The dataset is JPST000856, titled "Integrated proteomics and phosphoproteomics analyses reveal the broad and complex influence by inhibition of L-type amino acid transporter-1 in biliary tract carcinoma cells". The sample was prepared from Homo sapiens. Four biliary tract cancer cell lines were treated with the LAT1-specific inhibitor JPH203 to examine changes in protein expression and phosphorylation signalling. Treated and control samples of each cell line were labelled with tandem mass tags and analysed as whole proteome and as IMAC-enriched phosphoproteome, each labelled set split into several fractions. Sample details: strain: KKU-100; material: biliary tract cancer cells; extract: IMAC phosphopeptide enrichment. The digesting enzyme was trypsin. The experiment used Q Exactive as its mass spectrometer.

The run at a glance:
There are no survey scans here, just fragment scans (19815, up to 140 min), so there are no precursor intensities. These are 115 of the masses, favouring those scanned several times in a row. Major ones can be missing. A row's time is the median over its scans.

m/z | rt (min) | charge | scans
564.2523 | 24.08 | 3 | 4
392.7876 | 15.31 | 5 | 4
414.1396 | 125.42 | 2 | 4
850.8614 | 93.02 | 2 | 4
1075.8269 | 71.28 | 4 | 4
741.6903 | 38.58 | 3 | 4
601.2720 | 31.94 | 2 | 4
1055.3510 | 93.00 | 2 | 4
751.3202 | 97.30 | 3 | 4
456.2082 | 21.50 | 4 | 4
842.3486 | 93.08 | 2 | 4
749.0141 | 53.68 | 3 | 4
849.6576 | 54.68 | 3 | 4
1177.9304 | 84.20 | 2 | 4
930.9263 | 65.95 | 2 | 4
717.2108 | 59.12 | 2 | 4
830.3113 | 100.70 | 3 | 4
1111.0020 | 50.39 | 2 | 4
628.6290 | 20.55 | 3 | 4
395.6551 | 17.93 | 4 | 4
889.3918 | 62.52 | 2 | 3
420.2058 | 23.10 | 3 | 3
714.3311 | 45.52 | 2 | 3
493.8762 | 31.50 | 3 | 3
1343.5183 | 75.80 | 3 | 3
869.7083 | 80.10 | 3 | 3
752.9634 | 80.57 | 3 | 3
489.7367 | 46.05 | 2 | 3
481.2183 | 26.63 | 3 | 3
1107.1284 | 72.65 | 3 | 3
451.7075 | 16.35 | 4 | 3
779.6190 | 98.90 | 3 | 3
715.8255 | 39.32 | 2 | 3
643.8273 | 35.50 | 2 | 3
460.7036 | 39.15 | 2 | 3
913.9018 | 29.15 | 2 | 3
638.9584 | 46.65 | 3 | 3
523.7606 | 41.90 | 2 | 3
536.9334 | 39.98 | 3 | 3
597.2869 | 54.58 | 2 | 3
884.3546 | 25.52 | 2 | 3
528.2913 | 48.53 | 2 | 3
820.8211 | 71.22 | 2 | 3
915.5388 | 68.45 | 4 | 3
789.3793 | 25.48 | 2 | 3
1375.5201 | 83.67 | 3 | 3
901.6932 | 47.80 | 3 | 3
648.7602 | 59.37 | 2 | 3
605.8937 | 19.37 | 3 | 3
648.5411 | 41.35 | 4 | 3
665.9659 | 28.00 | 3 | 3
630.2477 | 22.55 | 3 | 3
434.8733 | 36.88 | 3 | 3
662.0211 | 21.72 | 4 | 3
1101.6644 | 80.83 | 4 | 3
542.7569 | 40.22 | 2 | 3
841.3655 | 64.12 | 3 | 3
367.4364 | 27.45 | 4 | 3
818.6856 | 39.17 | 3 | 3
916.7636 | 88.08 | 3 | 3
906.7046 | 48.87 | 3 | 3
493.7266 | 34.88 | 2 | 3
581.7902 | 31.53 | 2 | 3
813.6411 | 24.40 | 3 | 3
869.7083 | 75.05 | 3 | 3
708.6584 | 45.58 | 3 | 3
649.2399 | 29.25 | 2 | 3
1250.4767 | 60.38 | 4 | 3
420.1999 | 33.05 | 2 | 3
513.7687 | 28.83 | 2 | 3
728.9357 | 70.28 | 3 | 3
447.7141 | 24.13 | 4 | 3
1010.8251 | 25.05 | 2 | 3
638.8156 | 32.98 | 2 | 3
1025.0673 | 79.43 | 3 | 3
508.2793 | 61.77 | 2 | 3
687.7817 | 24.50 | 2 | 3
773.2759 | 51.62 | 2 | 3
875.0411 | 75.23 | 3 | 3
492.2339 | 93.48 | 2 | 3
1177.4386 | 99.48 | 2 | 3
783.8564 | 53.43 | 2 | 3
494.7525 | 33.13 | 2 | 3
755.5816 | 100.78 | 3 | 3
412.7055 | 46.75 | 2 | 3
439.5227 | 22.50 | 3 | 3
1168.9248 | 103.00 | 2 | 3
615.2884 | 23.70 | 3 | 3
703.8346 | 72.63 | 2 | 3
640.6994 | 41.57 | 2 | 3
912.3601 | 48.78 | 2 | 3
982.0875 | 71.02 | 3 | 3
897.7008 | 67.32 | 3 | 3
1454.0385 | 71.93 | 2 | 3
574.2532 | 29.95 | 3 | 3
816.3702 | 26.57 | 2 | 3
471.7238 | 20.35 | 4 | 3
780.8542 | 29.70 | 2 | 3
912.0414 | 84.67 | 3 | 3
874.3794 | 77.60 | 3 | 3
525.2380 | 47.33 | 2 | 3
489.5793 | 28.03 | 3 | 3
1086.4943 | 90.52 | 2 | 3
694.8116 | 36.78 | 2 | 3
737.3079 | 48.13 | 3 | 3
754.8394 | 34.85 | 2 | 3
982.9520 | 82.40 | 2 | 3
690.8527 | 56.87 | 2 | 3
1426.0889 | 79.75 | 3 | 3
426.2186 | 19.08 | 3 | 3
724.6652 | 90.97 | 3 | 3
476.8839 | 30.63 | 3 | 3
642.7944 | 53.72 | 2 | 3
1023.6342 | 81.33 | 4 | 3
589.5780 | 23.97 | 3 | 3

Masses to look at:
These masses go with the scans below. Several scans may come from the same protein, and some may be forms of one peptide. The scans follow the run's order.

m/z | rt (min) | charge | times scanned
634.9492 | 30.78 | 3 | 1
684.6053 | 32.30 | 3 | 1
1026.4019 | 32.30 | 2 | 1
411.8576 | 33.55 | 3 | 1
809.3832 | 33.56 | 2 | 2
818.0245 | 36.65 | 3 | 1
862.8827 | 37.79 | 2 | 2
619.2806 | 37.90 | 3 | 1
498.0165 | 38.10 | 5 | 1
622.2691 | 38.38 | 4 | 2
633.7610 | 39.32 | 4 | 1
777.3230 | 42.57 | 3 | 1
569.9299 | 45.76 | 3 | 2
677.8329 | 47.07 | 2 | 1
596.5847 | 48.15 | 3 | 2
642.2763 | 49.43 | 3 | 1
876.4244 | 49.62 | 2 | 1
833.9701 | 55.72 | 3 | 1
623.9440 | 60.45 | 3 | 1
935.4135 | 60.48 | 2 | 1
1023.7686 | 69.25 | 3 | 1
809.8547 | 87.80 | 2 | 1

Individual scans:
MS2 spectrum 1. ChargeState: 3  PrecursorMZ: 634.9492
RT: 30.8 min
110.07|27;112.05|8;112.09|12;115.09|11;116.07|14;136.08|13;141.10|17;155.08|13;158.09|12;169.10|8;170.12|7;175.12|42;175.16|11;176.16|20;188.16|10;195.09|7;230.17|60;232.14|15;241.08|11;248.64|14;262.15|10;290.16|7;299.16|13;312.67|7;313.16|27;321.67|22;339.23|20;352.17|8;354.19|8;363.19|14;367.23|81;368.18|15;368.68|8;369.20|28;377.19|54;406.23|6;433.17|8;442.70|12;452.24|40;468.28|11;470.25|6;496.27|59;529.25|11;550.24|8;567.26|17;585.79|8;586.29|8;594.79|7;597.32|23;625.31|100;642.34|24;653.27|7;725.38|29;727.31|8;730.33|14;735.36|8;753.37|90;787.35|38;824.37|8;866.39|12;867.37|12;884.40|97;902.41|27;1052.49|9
Assignments:
ion	m/z
immonium H	110.07
immonium R-NH3	112.09
immonium Y	136.08
int PA-CO	141.10
int PG	155.08
y1-NH3	158.09
int PA	169.10
y1	175.12
int HG	195.09
intact tag	230.17
y2	232.14
b2 2+	248.64
b3 2+	313.16
a1	339.23
y3-NH3	352.17
b1	367.23
b4-H2O 2+	368.18
b4-NH3 2+	368.68
y3	369.20
b4 2+	377.19
int PGYD	433.17
y8-H3PO4 2+	442.70
y4-H3PO4	452.24
a2	468.28
b2	496.27
y5-H3PO4	567.26
a3	597.32
b3	625.31
a4	725.38
y6-H3PO4	730.33
b4-H2O	735.36
b4	753.37
y7-H3PO4	787.35
y8-H3PO4	884.40
y10-H3PO4	1052.49
Best candidate: [TMT6plex]-HEEQPAPGYDT[Phospho]HGR
How sure: firm, 99%

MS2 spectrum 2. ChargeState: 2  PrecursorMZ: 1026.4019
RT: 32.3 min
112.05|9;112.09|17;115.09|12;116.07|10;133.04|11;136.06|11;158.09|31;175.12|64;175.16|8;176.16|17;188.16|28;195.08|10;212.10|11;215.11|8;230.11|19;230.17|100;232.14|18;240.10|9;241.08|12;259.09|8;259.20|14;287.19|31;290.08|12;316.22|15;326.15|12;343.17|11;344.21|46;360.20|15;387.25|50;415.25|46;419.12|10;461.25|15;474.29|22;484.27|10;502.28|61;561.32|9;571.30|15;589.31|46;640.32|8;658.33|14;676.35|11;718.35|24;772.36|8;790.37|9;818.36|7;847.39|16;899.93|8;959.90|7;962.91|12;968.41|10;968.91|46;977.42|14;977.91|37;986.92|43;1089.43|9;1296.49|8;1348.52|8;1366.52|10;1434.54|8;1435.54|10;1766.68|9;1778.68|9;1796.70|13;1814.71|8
Assignments:
ion	m/z
immonium R-NH3	112.09
immonium C(cam)	133.04
y1-NH3	158.09
y1	175.12
int QT-H2O	212.10
y2-NH3	215.11
int QT	230.11
intact tag	230.17
y2	232.14
int EE-H2O	241.08
int EE	259.09
a1	259.20
b1	287.19
int C[Carbamidomethyl]E	290.08
a2	316.22
y3-NH3	343.17
b2	344.21
y3	360.20
a3	387.25
b3	415.25
int C[Carbamidomethyl]EE	419.12
y4	461.25
a4	474.29
b4-H2O	484.27
b4	502.28
b5-H3PO4	571.30
y5	589.31
b6-H3PO4	658.33
y6	718.35
b7-H3PO4	818.36
y7	847.39
prec-H3PO4 2+	977.42
y10	1296.49
Best candidate: [TMT6plex]-GGASS[Phospho]SC[Carbamidomethyl]C[Carbamidomethyl]EEEQTQGR
How sure: good, 85%
Next best: [TMT6plex]-GGASSS[Phospho]C[Carbamidomethyl]C[Carbamidomethyl]EEEQTQGR - speculative, 15%
These differ only in where the modification sits.

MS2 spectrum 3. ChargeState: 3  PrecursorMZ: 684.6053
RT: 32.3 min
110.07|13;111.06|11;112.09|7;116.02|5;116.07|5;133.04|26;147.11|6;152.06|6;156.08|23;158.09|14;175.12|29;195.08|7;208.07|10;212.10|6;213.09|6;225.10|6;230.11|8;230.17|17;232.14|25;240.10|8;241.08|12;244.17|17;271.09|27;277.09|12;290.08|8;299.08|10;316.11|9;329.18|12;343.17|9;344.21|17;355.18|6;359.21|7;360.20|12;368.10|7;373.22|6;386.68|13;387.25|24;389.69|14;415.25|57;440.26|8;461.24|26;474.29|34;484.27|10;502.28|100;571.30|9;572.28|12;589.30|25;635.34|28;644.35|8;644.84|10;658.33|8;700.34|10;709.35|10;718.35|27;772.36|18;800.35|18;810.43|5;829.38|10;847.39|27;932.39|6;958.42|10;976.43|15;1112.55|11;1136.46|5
The same neutral mass as scan 2, in a different charge state and at about the same time. Shared peaks include scan 2's b4, y1, y2, y3, y4, y5, y6 and y7.
Assignments:
ion	m/z
immonium R-NH3	112.09
immonium C(cam)	133.04
y1-NH3	158.09
y1	175.12
int QT-H2O	212.10
int QT	230.11
intact tag	230.17
y2	232.14
int C[Carbamidomethyl]E	290.08
y3-NH3	343.17
b2	344.21
y3	360.20
a3	387.25
b3	415.25
y4	461.24
a4	474.29
b4-H2O	484.27
b4	502.28
b5-H3PO4	571.30
y5-NH3	572.28
y5	589.30
b6-H3PO4	658.33
y6-H2O	700.34
y6	718.35
y7-H2O	829.38
y7	847.39
y8-H2O	958.42
y8	976.43
y9	1136.46
Best candidate: [TMT6plex]-GGASS[Phospho]SC[Carbamidomethyl]C[Carbamidomethyl]EEEQTQGR
How sure: fair, 65%
Next best: [TMT6plex]-GGASSS[Phospho]C[Carbamidomethyl]C[Carbamidomethyl]EEEQTQGR - speculative, 30%
These differ only in where the modification sits.

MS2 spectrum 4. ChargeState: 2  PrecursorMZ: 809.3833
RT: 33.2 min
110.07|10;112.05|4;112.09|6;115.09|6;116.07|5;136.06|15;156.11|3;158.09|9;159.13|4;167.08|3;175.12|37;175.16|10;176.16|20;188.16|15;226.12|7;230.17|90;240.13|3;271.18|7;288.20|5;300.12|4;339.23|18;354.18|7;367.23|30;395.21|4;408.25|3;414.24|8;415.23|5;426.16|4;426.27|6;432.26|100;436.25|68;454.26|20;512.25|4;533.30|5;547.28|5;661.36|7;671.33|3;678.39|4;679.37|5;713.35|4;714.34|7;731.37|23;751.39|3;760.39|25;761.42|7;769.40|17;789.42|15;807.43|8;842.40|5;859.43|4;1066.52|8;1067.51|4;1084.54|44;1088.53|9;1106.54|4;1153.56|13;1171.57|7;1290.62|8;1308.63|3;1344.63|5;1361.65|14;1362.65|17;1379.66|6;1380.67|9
Assignments:
ion	m/z
immonium H	110.07
immonium R-NH3	112.09
y1-NH3	158.09
y1	175.12
int PQ	226.12
intact tag	230.17
y2-NH3	271.18
y2	288.20
int PSN[Deamidated]	300.12
a1	339.23
int PQQ	354.18
b1	367.23
y4-H2O	414.24
y4-NH3	415.23
y4	432.26
b2-H3PO4	436.25
b3-H3PO4	533.30
y5	547.28
b4-H3PO4	661.36
y7-H2O	713.35
y7-NH3	714.34
y7	731.37
prec-H3PO4 2+	760.39
b5-H3PO4	789.42
y8-NH3	842.40
y8	859.43
y10-H2O	1066.52
y10-NH3	1067.51
y10	1084.54
b8-H3PO4	1088.53
y11-H3PO4	1153.56
Best candidate: [TMT6plex]-HS[Phospho]PQQPSN[Deamidated]GSLR
How sure: good, 90%

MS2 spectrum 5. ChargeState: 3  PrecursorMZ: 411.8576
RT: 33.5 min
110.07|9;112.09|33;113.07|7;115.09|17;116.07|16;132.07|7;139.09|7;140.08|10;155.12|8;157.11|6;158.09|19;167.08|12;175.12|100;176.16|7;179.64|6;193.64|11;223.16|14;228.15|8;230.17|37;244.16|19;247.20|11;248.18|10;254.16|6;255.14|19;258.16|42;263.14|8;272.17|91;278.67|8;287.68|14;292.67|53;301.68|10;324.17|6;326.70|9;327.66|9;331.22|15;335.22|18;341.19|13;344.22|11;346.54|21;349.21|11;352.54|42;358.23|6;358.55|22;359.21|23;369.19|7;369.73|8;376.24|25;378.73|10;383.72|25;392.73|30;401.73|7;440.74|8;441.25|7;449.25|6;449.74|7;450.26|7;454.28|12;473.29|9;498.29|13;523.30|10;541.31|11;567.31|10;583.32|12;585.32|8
Assignments:
ion	m/z
immonium R-NH3	112.09
y1-H2O	157.11
y1-NH3	158.09
y1	175.12
intact tag	230.17
y2-H2O	254.16
y2-NH3	255.14
b2 2+	258.16
y2	272.17
b3-H3PO4 2+	292.67
a1	331.22
y3-H3PO4	341.19
b4-H3PO4 2+	349.21
b1	359.21
y4-H3PO4	454.28
b2-NH3	498.29
Best candidate: [TMT6plex]-ERS[Phospho]LS[Phospho]PR
How sure: firm, 99%

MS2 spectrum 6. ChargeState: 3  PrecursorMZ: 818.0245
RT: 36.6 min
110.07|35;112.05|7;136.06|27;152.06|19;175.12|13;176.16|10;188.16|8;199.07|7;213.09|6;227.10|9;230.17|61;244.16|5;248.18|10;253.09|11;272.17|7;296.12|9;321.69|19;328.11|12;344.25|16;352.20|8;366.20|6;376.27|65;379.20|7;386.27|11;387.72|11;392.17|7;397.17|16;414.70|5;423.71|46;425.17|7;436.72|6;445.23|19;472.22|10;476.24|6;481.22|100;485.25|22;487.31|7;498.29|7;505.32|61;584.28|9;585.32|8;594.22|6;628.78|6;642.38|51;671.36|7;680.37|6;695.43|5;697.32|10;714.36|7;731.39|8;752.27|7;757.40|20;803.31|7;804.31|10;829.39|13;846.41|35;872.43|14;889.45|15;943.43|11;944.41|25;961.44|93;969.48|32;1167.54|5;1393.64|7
Assignments:
ion	m/z
immonium H	110.07
int DP	213.09
int PE	227.10
intact tag	230.17
int DH	253.09
y3 2+	321.69
int DDP	328.11
b4 2+	366.20
y1	376.27
y4 2+	379.20
b1	386.27
b5-H2O 2+	414.70
b5 2+	423.71
y5 2+	436.72
b6-H2O 2+	472.22
y6-H2O 2+	476.24
b6 2+	481.22
y6 2+	485.25
y2-H2O	487.31
b2-NH3	498.29
y2	505.32
y8-H3PO4 2+	584.28
b3-NH3	585.32
int PDDHE	594.22
b9-H3PO4 2+	628.78
y3	642.38
y10-H3PO4 2+	697.32
b4-NH3	714.36
b4	731.39
y4	757.40
b5-NH3	829.39
b5	846.41
y5	872.43
b6-H2O	943.43
b6-NH3	944.41
b6	961.44
y6	969.48
y8-H3PO4	1167.54
y10-H3PO4	1393.64
Best candidate: [TMT6plex]-RESEDDPES[Phospho]EPDDHEK[TMT6plex]
How sure: firm, 99%

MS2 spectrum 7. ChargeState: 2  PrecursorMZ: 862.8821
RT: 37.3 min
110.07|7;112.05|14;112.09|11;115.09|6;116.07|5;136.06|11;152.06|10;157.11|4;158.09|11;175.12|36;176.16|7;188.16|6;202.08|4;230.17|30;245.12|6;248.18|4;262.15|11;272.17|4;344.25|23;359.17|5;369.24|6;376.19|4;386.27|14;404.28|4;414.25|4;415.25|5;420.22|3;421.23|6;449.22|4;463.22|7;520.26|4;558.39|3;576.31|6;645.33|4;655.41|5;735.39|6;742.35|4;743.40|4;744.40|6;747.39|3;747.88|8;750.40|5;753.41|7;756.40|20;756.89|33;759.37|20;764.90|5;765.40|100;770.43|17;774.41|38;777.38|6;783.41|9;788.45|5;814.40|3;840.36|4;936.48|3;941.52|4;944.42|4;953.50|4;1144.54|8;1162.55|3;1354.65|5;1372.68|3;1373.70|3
Assignments:
ion	m/z
immonium R-NH3	112.09
y1-H2O	157.11
y1-NH3	158.09
y1	175.12
intact tag	230.17
y2-NH3	245.12
y2	262.15
y3-NH3	359.17
y3	376.19
b1	386.27
y4	463.22
a3	558.39
y5	576.31
y6-H3PO4	645.33
b4-H3PO4	655.41
y7-H3PO4	759.37
b5-H3PO4	770.43
Best candidate: [TMT6plex]-RTVS[Phospho]DNS[Phospho]LSNSR
How sure: fair, 75%
Next best: [TMT6plex]-RT[Phospho]VSDNS[Phospho]LSNSR - speculative, 25%
These differ only in where the modification sits.

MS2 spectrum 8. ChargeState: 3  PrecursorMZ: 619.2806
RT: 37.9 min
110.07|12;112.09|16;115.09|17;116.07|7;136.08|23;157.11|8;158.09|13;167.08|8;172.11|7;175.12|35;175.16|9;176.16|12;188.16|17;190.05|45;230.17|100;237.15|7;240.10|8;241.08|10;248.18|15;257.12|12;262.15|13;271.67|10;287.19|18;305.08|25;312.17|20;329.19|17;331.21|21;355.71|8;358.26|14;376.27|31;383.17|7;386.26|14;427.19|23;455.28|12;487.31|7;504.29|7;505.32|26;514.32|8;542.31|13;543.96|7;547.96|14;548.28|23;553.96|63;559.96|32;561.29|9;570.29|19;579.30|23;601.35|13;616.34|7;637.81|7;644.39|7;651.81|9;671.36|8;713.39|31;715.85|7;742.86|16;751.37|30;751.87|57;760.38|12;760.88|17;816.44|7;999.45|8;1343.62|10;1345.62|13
Assignments:
ion	m/z
immonium R-NH3	112.09
intact tag	230.17
b1	287.19
y3 2+	331.21
a2	358.26
y1	376.27
b2	386.26
b3-H3PO4	455.28
y2-H2O	487.31
y2	505.32
b4-H3PO4	542.31
y3-NH3	644.39
b5-H3PO4	671.36
y5-NH3	816.44
Best candidate: [TMT6plex]-GVS[Phospho]SES[Phospho]SGDREK[TMT6plex]
How sure: speculative, 35%
Next best: [TMT6plex]-GVSS[Phospho]ES[Phospho]SGDREK[TMT6plex] - speculative, 20%; [TMT6plex]-GVS[Phospho]SESS[Phospho]GDREK[TMT6plex] - speculative, 20%; [TMT6plex]-GVSS[Phospho]ESS[Phospho]GDREK[TMT6plex] - speculative, 15%
These differ only in where the modification sits.

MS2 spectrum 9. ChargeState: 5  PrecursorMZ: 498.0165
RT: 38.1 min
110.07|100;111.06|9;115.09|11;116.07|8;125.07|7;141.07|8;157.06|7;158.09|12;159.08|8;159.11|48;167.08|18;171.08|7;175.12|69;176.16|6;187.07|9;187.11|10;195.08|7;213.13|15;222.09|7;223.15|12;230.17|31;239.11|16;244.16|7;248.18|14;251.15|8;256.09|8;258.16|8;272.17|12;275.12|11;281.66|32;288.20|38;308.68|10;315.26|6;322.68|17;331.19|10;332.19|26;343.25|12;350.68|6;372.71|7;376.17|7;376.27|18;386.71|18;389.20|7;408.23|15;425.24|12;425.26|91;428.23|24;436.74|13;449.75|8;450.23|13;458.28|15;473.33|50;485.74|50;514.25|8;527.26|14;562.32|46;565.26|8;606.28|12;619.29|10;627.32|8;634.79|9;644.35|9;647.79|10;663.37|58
Assignments:
ion	m/z
immonium H	110.07
y1-NH3	158.09
int GE-CO	159.08
int SV-CO	159.11
y1	175.12
int GE	187.07
int SV	187.11
y3 2+	213.13
int HI-CO	223.15
intact tag	230.17
int TH	239.11
int HI	251.15
b2 2+	258.16
int HH	275.12
y4 2+	281.66
y2	288.20
b3 2+	322.68
y5 2+	332.19
y6-H2O 2+	372.71
int THH	376.17
b4 2+	386.71
y3-NH3	408.23
y7 2+	425.24
y3	425.26
b5-H3PO4 2+	428.23
b6-H3PO4 2+	485.74
y4	562.32
b3-NH3	627.32
b3	644.35
y5	663.37
Best candidate: [TMT6plex]-REEQT[Phospho]DTS[Phospho]DGESVTHHIR
How sure: tentative, 55%
Next best: [TMT6plex]-REEQT[Phospho]DT[Phospho]SDGESVTHHIR - tentative, 40%
These differ only in where the modification sits.

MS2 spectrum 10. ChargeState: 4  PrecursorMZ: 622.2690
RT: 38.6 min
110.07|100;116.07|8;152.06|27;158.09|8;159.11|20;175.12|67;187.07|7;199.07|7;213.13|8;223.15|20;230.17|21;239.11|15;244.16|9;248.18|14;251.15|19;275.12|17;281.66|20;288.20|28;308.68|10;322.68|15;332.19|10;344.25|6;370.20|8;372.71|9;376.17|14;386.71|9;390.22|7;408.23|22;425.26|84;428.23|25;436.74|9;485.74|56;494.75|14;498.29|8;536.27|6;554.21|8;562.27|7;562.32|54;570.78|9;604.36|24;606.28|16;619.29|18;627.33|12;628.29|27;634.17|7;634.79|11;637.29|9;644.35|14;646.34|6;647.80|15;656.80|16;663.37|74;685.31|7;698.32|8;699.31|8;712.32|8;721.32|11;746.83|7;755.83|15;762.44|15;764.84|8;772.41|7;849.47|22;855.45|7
Assignments:
ion	m/z
immonium H	110.07
y1-NH3	158.09
y1	175.12
int GE	187.07
y3 2+	213.13
int HI-CO	223.15
intact tag	230.17
int TH	239.11
int HI	251.15
int HH	275.12
y4 2+	281.66
y2	288.20
b3 2+	322.68
y5 2+	332.19
y6-H2O 2+	372.71
int THH	376.17
b4 2+	386.71
y3-NH3	408.23
y3	425.26
b5-H3PO4 2+	428.23
b6-H3PO4 2+	485.74
b2-NH3	498.29
b7-H3PO4 2+	536.27
y4	562.32
b3-NH3	627.33
b3	644.35
y5-NH3	646.34
y5	663.37
y6	762.44
b4	772.41
y7	849.47
b5-H3PO4	855.45
Best candidate: [TMT6plex]-REEQT[Phospho]DTS[Phospho]DGESVTHHIR
How sure: fair, 65%
Next best: [TMT6plex]-REEQT[Phospho]DTSDGES[Phospho]VTHHIR - speculative, 15%; [TMT6plex]-REEQT[Phospho]DT[Phospho]SDGESVTHHIR - speculative, 15%; [TMT6plex]-REEQTDT[Phospho]S[Phospho]DGESVTHHIR - speculative, 5%
These differ only in where the modification sits.

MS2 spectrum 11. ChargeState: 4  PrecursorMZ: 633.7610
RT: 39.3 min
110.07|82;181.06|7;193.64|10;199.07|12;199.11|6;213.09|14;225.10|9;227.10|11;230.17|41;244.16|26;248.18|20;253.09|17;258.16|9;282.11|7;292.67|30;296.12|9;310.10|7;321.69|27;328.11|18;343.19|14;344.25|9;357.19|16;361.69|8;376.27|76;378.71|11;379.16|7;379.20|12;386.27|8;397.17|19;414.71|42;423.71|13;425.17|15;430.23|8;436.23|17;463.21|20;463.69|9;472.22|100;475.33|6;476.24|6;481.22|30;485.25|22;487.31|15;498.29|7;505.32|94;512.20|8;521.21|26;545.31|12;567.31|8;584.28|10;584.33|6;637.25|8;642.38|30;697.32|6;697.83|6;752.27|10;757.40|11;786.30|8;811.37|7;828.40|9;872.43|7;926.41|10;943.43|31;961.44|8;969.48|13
Relative to scan 6, this peptide measures about 79.96 Da heavier. The peaks in common include that scan's y2, y3, y3 2+, y4, y4 2+, y5, y6 and y6 2+. Shifted by that mass, divided by the ion's charge: that scan's b5 2+ to 463.69, b6 2+ to 521.21.
Assignments:
ion	m/z
immonium H	110.07
b1 2+	193.64
int PE-CO	199.11
int DP	213.09
int DH-CO	225.10
int PE	227.10
intact tag	230.17
int DH	253.09
b2 2+	258.16
b3-H3PO4 2+	292.67
y3 2+	321.69
int DDP	328.11
b4-H3PO4 2+	357.19
y1	376.27
y4 2+	379.20
b1	386.27
b5-H3PO4 2+	414.71
b5 2+	463.69
b6-H3PO4 2+	472.22
y6-H2O 2+	476.24
y6 2+	485.25
y2-H2O	487.31
b2-NH3	498.29
y2	505.32
b6-H2O 2+	512.20
b6 2+	521.21
y8-H3PO4 2+	584.28
b3-H3PO4	584.33
y3	642.38
y10-H3PO4 2+	697.32
y10-H3PO4 2+ iso1	697.83
y4	757.40
b5-H3PO4	828.40
y5	872.43
b6-H3PO4	943.43
y6	969.48
Best candidate: [TMT6plex]-RES[Phospho]EDDPES[Phospho]EPDDHEK[TMT6plex]
How sure: firm, 99%

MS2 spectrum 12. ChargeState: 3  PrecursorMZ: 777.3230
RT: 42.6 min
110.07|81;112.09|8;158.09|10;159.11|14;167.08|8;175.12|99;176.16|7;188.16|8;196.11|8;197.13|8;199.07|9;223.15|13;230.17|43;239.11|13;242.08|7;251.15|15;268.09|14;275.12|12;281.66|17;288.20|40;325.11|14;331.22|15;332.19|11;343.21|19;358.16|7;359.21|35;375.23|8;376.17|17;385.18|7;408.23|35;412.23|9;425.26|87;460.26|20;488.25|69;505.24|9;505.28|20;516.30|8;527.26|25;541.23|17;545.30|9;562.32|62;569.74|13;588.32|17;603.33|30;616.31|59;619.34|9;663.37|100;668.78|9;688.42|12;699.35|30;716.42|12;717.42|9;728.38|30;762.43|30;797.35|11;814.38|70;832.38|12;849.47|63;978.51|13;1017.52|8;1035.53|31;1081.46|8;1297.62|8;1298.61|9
Assignments:
ion	m/z
immonium H	110.07
immonium R-NH3	112.09
y1-NH3	158.09
y1	175.12
int HI-CO	223.15
intact tag	230.17
int TH	239.11
int HI	251.15
int HH	275.12
y4 2+	281.66
y2	288.20
a1	331.22
y5 2+	332.19
int THH-H2O	358.16
b1	359.21
int THH	376.17
y3-NH3	408.23
y3	425.26
a2	460.26
b2	488.25
y4-NH3	545.30
y4	562.32
a3	588.32
b3	616.31
y5	663.37
b4-H2O	699.35
y6	762.43
b5-H2O	814.38
b5	832.38
y7	849.47
y8	978.51
y9-H2O	1017.52
y9	1035.53
Best candidate: [TMT6plex]-EEQTDT[Phospho]S[Phospho]DGESVTHHIR
How sure: good, 85%
Next best: [TMT6plex]-EEQT[Phospho]DTS[Phospho]DGESVTHHIR - speculative, 10%
These differ only in where the modification sits.

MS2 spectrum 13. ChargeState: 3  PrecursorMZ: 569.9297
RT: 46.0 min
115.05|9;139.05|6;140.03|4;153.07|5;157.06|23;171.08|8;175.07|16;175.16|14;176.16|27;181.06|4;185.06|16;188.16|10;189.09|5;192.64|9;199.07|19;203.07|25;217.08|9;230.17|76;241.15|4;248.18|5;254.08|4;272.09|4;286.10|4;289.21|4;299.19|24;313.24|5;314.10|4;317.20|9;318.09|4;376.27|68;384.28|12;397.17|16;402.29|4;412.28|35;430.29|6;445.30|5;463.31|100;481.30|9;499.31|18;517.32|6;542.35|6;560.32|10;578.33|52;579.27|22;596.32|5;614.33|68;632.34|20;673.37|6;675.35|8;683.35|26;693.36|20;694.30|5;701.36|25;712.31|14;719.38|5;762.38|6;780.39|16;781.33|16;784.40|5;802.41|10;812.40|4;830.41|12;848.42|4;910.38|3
Assignments:
ion	m/z
int SD-CO	175.07
int SD-H2O	185.06
int SE-CO	189.09
int SE-H2O	199.07
int SD	203.07
int SE	217.08
intact tag	230.17
int SDD	318.09
y1	376.27
b1	397.17
b2-H3PO4	412.28
y2-H2O	445.30
y2	463.31
b3-H3PO4	499.31
y3-H2O	560.32
y3	578.33
b3-H2O	579.27
b4-H3PO4	614.33
y4-H2O	675.35
y4	693.36
b4-H2O	694.30
b5-H3PO4	701.36
b4	712.31
y5-H2O	762.38
y5	780.39
b5-H2O	781.33
b6-H3PO4	830.41
b6-H2O	910.38
Best candidate: [TMT6plex]-S[Phospho]LSDSESDDSK[TMT6plex]
How sure: good, 90%
Next best: [TMT6plex]-SLS[Phospho]DSESDDSK[TMT6plex] - speculative, 5%
These differ only in where the modification sits.

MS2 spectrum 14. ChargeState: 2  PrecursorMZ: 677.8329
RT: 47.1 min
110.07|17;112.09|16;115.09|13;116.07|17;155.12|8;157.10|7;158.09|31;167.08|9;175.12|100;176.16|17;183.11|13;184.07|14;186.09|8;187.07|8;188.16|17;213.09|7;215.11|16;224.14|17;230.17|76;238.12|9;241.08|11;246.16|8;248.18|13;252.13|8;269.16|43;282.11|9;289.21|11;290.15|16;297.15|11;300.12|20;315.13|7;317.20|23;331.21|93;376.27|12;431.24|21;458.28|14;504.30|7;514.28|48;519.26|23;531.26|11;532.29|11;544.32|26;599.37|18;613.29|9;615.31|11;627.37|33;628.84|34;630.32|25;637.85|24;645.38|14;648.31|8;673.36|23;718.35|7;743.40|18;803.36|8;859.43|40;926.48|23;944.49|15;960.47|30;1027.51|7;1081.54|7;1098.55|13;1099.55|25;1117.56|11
Assignments:
ion	m/z
immonium R-NH3	112.09
y1-NH3	158.09
y1	175.12
y2-NH3	215.11
intact tag	230.17
int PSD-H2O	282.11
a1	289.21
int PSD	300.12
b1	317.20
y3	331.21
b2	431.24
b3-H3PO4	514.28
y6-NH3	613.29
b4-H3PO4	627.37
prec-H3PO4 2+	628.84
y6	630.32
y7	743.40
b7-H3PO4	926.48
Best candidate: [TMT6plex]-SNT[Phospho]LPSDVGR
How sure: firm, 98%

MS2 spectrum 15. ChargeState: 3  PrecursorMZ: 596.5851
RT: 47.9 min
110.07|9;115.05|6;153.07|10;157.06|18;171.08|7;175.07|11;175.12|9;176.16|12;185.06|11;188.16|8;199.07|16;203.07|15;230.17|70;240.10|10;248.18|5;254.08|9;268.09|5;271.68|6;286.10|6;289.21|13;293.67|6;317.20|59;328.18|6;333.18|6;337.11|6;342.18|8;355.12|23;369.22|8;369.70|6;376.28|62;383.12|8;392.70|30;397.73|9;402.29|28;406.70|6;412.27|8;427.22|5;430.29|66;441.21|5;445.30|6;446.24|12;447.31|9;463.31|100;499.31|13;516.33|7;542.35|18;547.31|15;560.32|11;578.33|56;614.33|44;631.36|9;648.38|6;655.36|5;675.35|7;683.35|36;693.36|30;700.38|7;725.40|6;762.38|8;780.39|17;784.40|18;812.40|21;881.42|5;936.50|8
Relative to scan 13, this peptide measures about 79.97 Da heavier. The peaks in common include scan 13's y1, y2, y3, y4 and y5.
Assignments:
ion	m/z
int SD-CO	175.07
int SD-H2O	185.06
int SD	203.07
intact tag	230.17
a1	289.21
b1	317.20
y1	376.28
a2	402.29
b2-H2O	412.27
b2	430.29
y2-H2O	445.30
y2	463.31
b3-H3PO4	499.31
y3-H2O	560.32
y3	578.33
b4-H3PO4	614.33
y4-H2O	675.35
y4	693.36
y5-H2O	762.38
y5	780.39
Best candidate: [TMT6plex]-SLS[Phospho]DS[Phospho]ESDDSK[TMT6plex]
How sure: good, 85%
Next best: [TMT6plex]-SLS[Phospho]DSES[Phospho]DDSK[TMT6plex] - speculative, 10%
These differ only in where the modification sits.

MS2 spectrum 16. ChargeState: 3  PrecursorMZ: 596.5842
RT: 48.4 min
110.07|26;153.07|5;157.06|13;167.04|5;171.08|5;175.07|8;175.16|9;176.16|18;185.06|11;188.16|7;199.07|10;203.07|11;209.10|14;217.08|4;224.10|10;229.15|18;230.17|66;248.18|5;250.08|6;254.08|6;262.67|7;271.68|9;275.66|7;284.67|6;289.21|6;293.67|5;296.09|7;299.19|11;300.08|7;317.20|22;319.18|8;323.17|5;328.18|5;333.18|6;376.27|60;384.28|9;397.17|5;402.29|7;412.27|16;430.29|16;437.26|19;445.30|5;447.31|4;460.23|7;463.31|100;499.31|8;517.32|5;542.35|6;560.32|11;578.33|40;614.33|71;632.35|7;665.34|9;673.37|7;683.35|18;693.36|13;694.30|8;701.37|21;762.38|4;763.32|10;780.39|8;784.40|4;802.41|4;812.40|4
Same precursor as scan 15. A modification may sit on another residue here, which would move the fragments between the two sites. The peaks in common include that scan's b1, b2, y1, y2, y3 and y4.
Assignments:
ion	m/z
int SD-CO	175.07
int SD-H2O	185.06
int SD	203.07
intact tag	230.17
a1	289.21
b1	317.20
y1	376.27
a2	402.29
b2-H2O	412.27
b2	430.29
y2-H2O	445.30
y2	463.31
b3-H2O	499.31
b3	517.32
y3-H2O	560.32
y3	578.33
b4-H2O	614.33
b4	632.35
y4	693.36
b5-H3PO4	701.37
y5-H3PO4	762.38
Best candidate: [TMT6plex]-SLSDS[Phospho]ES[Phospho]DDSK[TMT6plex]
How sure: good, 85%
Next best: [TMT6plex]-SLS[Phospho]DSES[Phospho]DDSK[TMT6plex] - speculative, 10%
These differ only in where the modification sits.

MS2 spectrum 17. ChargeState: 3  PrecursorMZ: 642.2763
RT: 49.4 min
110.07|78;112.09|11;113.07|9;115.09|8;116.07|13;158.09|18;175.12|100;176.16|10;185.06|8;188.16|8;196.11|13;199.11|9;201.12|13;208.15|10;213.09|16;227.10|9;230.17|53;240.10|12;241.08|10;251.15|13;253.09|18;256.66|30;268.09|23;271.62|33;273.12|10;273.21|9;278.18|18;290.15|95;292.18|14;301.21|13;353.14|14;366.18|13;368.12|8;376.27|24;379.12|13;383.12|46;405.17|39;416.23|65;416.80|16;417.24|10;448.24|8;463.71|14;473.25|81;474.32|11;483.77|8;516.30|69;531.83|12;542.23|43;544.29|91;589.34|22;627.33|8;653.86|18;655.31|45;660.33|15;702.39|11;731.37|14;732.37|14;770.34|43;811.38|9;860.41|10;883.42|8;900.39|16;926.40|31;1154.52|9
Assignments:
ion	m/z
immonium H	110.07
immonium R-NH3	112.09
y1-NH3	158.09
y1	175.12
intact tag	230.17
int LH	251.15
int HD	253.09
y4 2+	271.62
y2-NH3	273.12
a1	273.21
y2	290.15
b1	301.21
int DLH	366.18
int HDD	368.12
y3	405.17
b2	416.23
b3	473.25
a4	516.30
y4	542.23
b4	544.29
b5-H2O	627.33
y5	655.31
y6	770.34
y7	883.42
Best candidate: [TMT6plex]-ADGATS[Phospho]DDLDLHDDR
How sure: tentative, 60%
Next best: [TMT6plex]-ADGAT[Phospho]SDDLDLHDDR - speculative, 35%
These differ only in where the modification sits.

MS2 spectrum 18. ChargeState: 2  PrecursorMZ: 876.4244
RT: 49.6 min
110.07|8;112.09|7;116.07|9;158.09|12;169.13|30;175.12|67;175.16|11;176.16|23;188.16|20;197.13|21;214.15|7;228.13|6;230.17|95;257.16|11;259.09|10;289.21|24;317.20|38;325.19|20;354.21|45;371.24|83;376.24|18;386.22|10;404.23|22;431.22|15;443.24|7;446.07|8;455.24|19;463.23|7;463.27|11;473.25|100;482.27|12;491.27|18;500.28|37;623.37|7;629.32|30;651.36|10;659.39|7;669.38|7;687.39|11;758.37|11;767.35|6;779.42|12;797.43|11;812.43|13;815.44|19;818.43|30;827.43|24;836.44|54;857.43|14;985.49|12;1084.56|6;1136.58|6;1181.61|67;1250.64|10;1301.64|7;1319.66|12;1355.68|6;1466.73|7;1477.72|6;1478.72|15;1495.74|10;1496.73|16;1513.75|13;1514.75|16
Assignments:
ion	m/z
immonium R-NH3	112.09
y1-NH3	158.09
int PV-CO	169.13
y1	175.12
int PV	197.13
int VQ	228.13
intact tag	230.17
y2-NH3	257.16
int EE	259.09
a1	289.21
b1	317.20
int PVQ	325.19
y3-NH3	354.21
y3	371.24
a2	376.24
b2-H2O	386.22
b2	404.23
b3-H3PO4	473.25
y4-H2O	482.27
y4	500.28
y5	629.32
b5-H3PO4	669.38
y6	758.37
b5	767.35
b6-H3PO4	797.43
prec-H3PO4 2+	827.43
y7	857.43
y8	985.49
y9	1084.56
y10	1181.61
y11-H3PO4	1250.64
Best candidate: [TMT6plex]-SSS[Phospho]PVQVEEEPVR
How sure: firm, 99%

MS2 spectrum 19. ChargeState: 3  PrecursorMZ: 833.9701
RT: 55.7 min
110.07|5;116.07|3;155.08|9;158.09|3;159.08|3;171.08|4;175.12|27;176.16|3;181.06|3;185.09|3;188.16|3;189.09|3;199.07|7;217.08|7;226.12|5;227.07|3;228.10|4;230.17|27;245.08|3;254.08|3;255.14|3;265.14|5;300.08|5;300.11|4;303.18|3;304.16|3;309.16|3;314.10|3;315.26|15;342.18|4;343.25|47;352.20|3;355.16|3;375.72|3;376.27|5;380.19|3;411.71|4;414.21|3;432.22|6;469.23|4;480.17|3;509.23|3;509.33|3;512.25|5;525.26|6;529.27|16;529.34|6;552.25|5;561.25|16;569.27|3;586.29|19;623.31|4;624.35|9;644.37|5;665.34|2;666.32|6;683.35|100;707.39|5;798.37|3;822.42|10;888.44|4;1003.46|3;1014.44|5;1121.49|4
Assignments:
ion	m/z
int PG	155.08
y1-NH3	158.09
int AS	159.08
y1	175.12
int SE-CO	189.09
int SE-H2O	199.07
int SE	217.08
int PGA	226.12
int ED-H2O	227.07
intact tag	230.17
int ED	245.08
y5 2+	265.14
y2	304.16
int PGPG	309.16
a1	315.26
y7 2+	342.18
b1	343.25
int PGAE	355.16
int PGPGA	380.19
y4-H2O	414.21
y4	432.22
int PGPGAE	509.23
b3-H3PO4	509.33
y5-NH3	512.25
y5	529.27
y6-NH3	569.27
y6	586.29
b4-H3PO4	624.35
y7-H2O	665.34
y7-NH3	666.32
y7	683.35
y8	798.37
y10	1014.44
Best candidate: [TMT6plex]-LPS[Phospho]DT[Phospho]DDS[Phospho]DASEDPGPGAER
How sure: good, 85%
Next best: [TMT6plex]-LPS[Phospho]DTDDS[Phospho]DAS[Phospho]EDPGPGAER - speculative, 5%
These differ only in where the modification sits.

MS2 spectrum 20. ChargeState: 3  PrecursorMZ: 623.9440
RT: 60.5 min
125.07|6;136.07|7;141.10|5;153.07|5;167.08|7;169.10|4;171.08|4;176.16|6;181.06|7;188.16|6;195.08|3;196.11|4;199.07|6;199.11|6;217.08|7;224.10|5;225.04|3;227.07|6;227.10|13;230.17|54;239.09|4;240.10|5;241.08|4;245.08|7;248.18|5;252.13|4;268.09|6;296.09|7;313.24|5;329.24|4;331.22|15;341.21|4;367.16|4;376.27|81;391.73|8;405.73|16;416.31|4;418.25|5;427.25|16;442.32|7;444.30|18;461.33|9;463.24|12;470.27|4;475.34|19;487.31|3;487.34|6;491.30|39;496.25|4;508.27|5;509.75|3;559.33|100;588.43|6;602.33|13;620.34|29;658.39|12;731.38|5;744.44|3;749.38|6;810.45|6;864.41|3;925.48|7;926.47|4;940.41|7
Assignments:
ion	m/z
int DE-CO	217.08
int DE-H2O	227.07
intact tag	230.17
int DE	245.08
b1	331.22
y1	376.27
a2	416.31
b2	444.30
y2	491.30
b3	559.33
y3-H2O	602.33
y3	620.34
b4	658.39
y4-H2O	731.38
y4	749.38
y5	864.41
Best candidate: [TMT6plex]-TLDVS[Phospho]T[Phospho]DEEDK[TMT6plex]
How sure: firm, 99%

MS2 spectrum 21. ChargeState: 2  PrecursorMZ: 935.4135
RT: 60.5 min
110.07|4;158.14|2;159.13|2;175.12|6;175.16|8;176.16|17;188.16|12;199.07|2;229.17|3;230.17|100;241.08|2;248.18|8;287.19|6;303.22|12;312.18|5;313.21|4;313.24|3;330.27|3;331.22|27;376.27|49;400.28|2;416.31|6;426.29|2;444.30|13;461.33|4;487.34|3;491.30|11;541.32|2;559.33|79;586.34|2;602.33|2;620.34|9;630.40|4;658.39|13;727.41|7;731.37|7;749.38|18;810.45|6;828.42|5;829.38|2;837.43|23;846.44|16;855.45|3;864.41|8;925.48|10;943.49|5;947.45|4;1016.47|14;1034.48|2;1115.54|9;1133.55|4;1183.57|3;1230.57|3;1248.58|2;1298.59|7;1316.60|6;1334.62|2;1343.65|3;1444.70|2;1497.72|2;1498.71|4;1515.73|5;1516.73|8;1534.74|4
Same neutral mass as scan 20, in a different charge state and at about the same time. Recurring here: that scan's b2, b3, b4, y1, y2, y3, y4 and y5.
Assignments:
ion	m/z
intact tag	230.17
a1	303.22
b1	331.22
y1	376.27
a2	416.31
b2-H2O	426.29
b2	444.30
y2	491.30
b3-H2O	541.32
b3	559.33
y3-H2O	602.33
y3	620.34
a4	630.40
b4	658.39
b5-H3PO4	727.41
y4-H2O	731.37
y4	749.38
y5	864.41
y6-H3PO4	947.45
Best candidate: [TMT6plex]-TLDVS[Phospho]T[Phospho]DEEDK[TMT6plex]
How sure: firm, 99%

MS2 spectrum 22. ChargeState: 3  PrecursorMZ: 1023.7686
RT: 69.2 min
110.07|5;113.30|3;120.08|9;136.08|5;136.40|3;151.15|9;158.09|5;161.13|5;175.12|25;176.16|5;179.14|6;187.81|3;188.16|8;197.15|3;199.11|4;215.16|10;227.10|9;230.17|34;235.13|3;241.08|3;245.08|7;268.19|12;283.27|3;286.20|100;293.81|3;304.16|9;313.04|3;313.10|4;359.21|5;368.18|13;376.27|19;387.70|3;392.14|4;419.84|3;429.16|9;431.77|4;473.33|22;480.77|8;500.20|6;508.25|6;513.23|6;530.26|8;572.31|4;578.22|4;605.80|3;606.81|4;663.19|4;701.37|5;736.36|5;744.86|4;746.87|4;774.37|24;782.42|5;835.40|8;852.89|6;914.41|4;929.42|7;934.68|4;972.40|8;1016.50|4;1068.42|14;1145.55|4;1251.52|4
Assignments:
ion	m/z
immonium F	120.08
y1-NH3	158.09
y1	175.12
intact tag	230.17
y2	304.16
b1	359.21
b4 2+	480.77
y4-NH3	513.23
y4	530.26
b6-H3PO4 2+	572.31
y6	774.37
y8	1016.50
y9	1145.55
Best candidate: [TMT6plex]-EK[TMT6plex]EDNS[Phospho]S[Phospho]EEEEEIEPFPEER
How sure: good, 90%

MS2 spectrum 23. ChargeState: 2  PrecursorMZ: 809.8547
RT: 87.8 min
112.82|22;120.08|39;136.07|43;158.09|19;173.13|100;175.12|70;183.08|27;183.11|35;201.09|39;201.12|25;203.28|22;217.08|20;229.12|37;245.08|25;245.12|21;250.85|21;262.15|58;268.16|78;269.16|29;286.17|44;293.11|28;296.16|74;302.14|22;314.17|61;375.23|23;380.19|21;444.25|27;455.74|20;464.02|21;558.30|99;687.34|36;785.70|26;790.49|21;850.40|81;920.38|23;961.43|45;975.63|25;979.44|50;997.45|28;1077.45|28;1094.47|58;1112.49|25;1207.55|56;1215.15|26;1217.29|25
Assignments:
ion	m/z
immonium Y	136.07
y1-NH3	158.09
int SI-CO	173.13
y1	175.12
b2-H2O	183.08
int SI-H2O	183.11
b2	201.09
int SI	201.12
int DE-CO	217.08
int LD	229.12
int DE	245.08
y2-NH3	245.12
y2	262.15
a3	286.17
int EY	293.11
b3-H2O	296.16
b3	314.17
y3	375.23
y4-H3PO4	444.25
y5-H3PO4	558.30
y6-H3PO4	687.34
y7-H3PO4	850.40
y8-H3PO4	979.44
y9-H3PO4	1094.47
y10-H3PO4	1207.55
Best candidate: [Acetyl]-ASILDEYENS[Phospho]LSR
How sure: firm, 99%

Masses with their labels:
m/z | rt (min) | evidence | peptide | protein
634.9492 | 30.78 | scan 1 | [TMT6plex]-HEEQPAPGYDT[Phospho]HGR | TJP1
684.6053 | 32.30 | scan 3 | [TMT6plex]-GGASS[Phospho]SC[Carbamidomethyl]C[Carbamidomethyl]EEEQTQGR (site uncertain) | TSR3
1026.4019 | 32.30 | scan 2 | [TMT6plex]-GGASS[Phospho]SC[Carbamidomethyl]C[Carbamidomethyl]EEEQTQGR (site uncertain) | TSR3
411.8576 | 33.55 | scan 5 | [TMT6plex]-ERS[Phospho]LS[Phospho]PR | TJP1
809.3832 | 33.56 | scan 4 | [TMT6plex]-HS[Phospho]PQQPSN[Deamidated]GSLR | TJP1
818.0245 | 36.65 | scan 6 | [TMT6plex]-RESEDDPES[Phospho]EPDDHEK[TMT6plex] | GCFC2
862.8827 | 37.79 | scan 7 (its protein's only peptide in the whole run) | [TMT6plex]-RTVS[Phospho]DNS[Phospho]LSNSR (site uncertain) | FNBP1 (rests on one peptide)
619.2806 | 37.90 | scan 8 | [TMT6plex]-GVS[Phospho]SES[Phospho]SGDREK[TMT6plex] (site uncertain) | SF3B2
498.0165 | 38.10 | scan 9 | [TMT6plex]-REEQT[Phospho]DTS[Phospho]DGESVTHHIR (site uncertain) | GNL1
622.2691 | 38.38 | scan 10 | [TMT6plex]-REEQT[Phospho]DTS[Phospho]DGESVTHHIR (site uncertain) | GNL1
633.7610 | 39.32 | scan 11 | [TMT6plex]-RES[Phospho]EDDPES[Phospho]EPDDHEK[TMT6plex] | GCFC2
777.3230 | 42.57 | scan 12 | [TMT6plex]-EEQTDT[Phospho]S[Phospho]DGESVTHHIR (site uncertain) | GNL1
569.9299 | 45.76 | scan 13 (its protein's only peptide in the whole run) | [TMT6plex]-S[Phospho]LSDSESDDSK[TMT6plex] (site uncertain) | CBX3 (rests on one peptide)
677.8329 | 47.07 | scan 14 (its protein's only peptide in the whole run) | [TMT6plex]-SNT[Phospho]LPSDVGR | GRIP1 (rests on one peptide)
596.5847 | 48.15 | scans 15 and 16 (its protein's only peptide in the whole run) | [TMT6plex]-SLSDS[Phospho]ES[Phospho]DDSK[TMT6plex] (site uncertain) | CBX3 (rests on one peptide)
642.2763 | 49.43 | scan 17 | [TMT6plex]-ADGATS[Phospho]DDLDLHDDR (site uncertain) | TJP1
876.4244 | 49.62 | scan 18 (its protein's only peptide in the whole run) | [TMT6plex]-SSS[Phospho]PVQVEEEPVR | PHACTR4 (rests on one peptide)
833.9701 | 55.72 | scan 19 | [TMT6plex]-LPS[Phospho]DT[Phospho]DDS[Phospho]DASEDPGPGAER (site uncertain) | TSR3
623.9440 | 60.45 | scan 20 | [TMT6plex]-TLDVS[Phospho]T[Phospho]DEEDK[TMT6plex] | GCFC2
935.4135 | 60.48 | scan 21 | [TMT6plex]-TLDVS[Phospho]T[Phospho]DEEDK[TMT6plex] | GCFC2
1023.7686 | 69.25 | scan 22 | [TMT6plex]-EK[TMT6plex]EDNS[Phospho]S[Phospho]EEEEEIEPFPEER | ARID4B
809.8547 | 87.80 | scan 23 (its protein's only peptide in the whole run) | [Acetyl]-ASILDEYENS[Phospho]LSR | VPS18 (rests on one peptide)

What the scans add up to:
- Scans 1, 4, 5 and 17: 4 peptides of Tight junction protein 1 (TJP1, Q07157). These scans cover residues 164-170, 328-339, 805-819 and 1157-1170 of its 1748 residues.
- Scans 2, 3 and 19: 2 peptides of 18S rRNA aminocarboxypropyltransferase (TSR3, Q9UJK0). These scans cover residues 257-292 of its 312 residues.
- Scans 6, 11, 20 and 21: 2 peptides of Intron Large complex component GCFC2 (GCFC2, P16383). These scans cover residues 92-102 and 172-187 of its 781 residues.
- Scans 9, 10 and 12: 2 peptides of Guanine nucleotide-binding protein-like 1 (GNL1, P36915). These scans cover residues 44-61 of its 607 residues.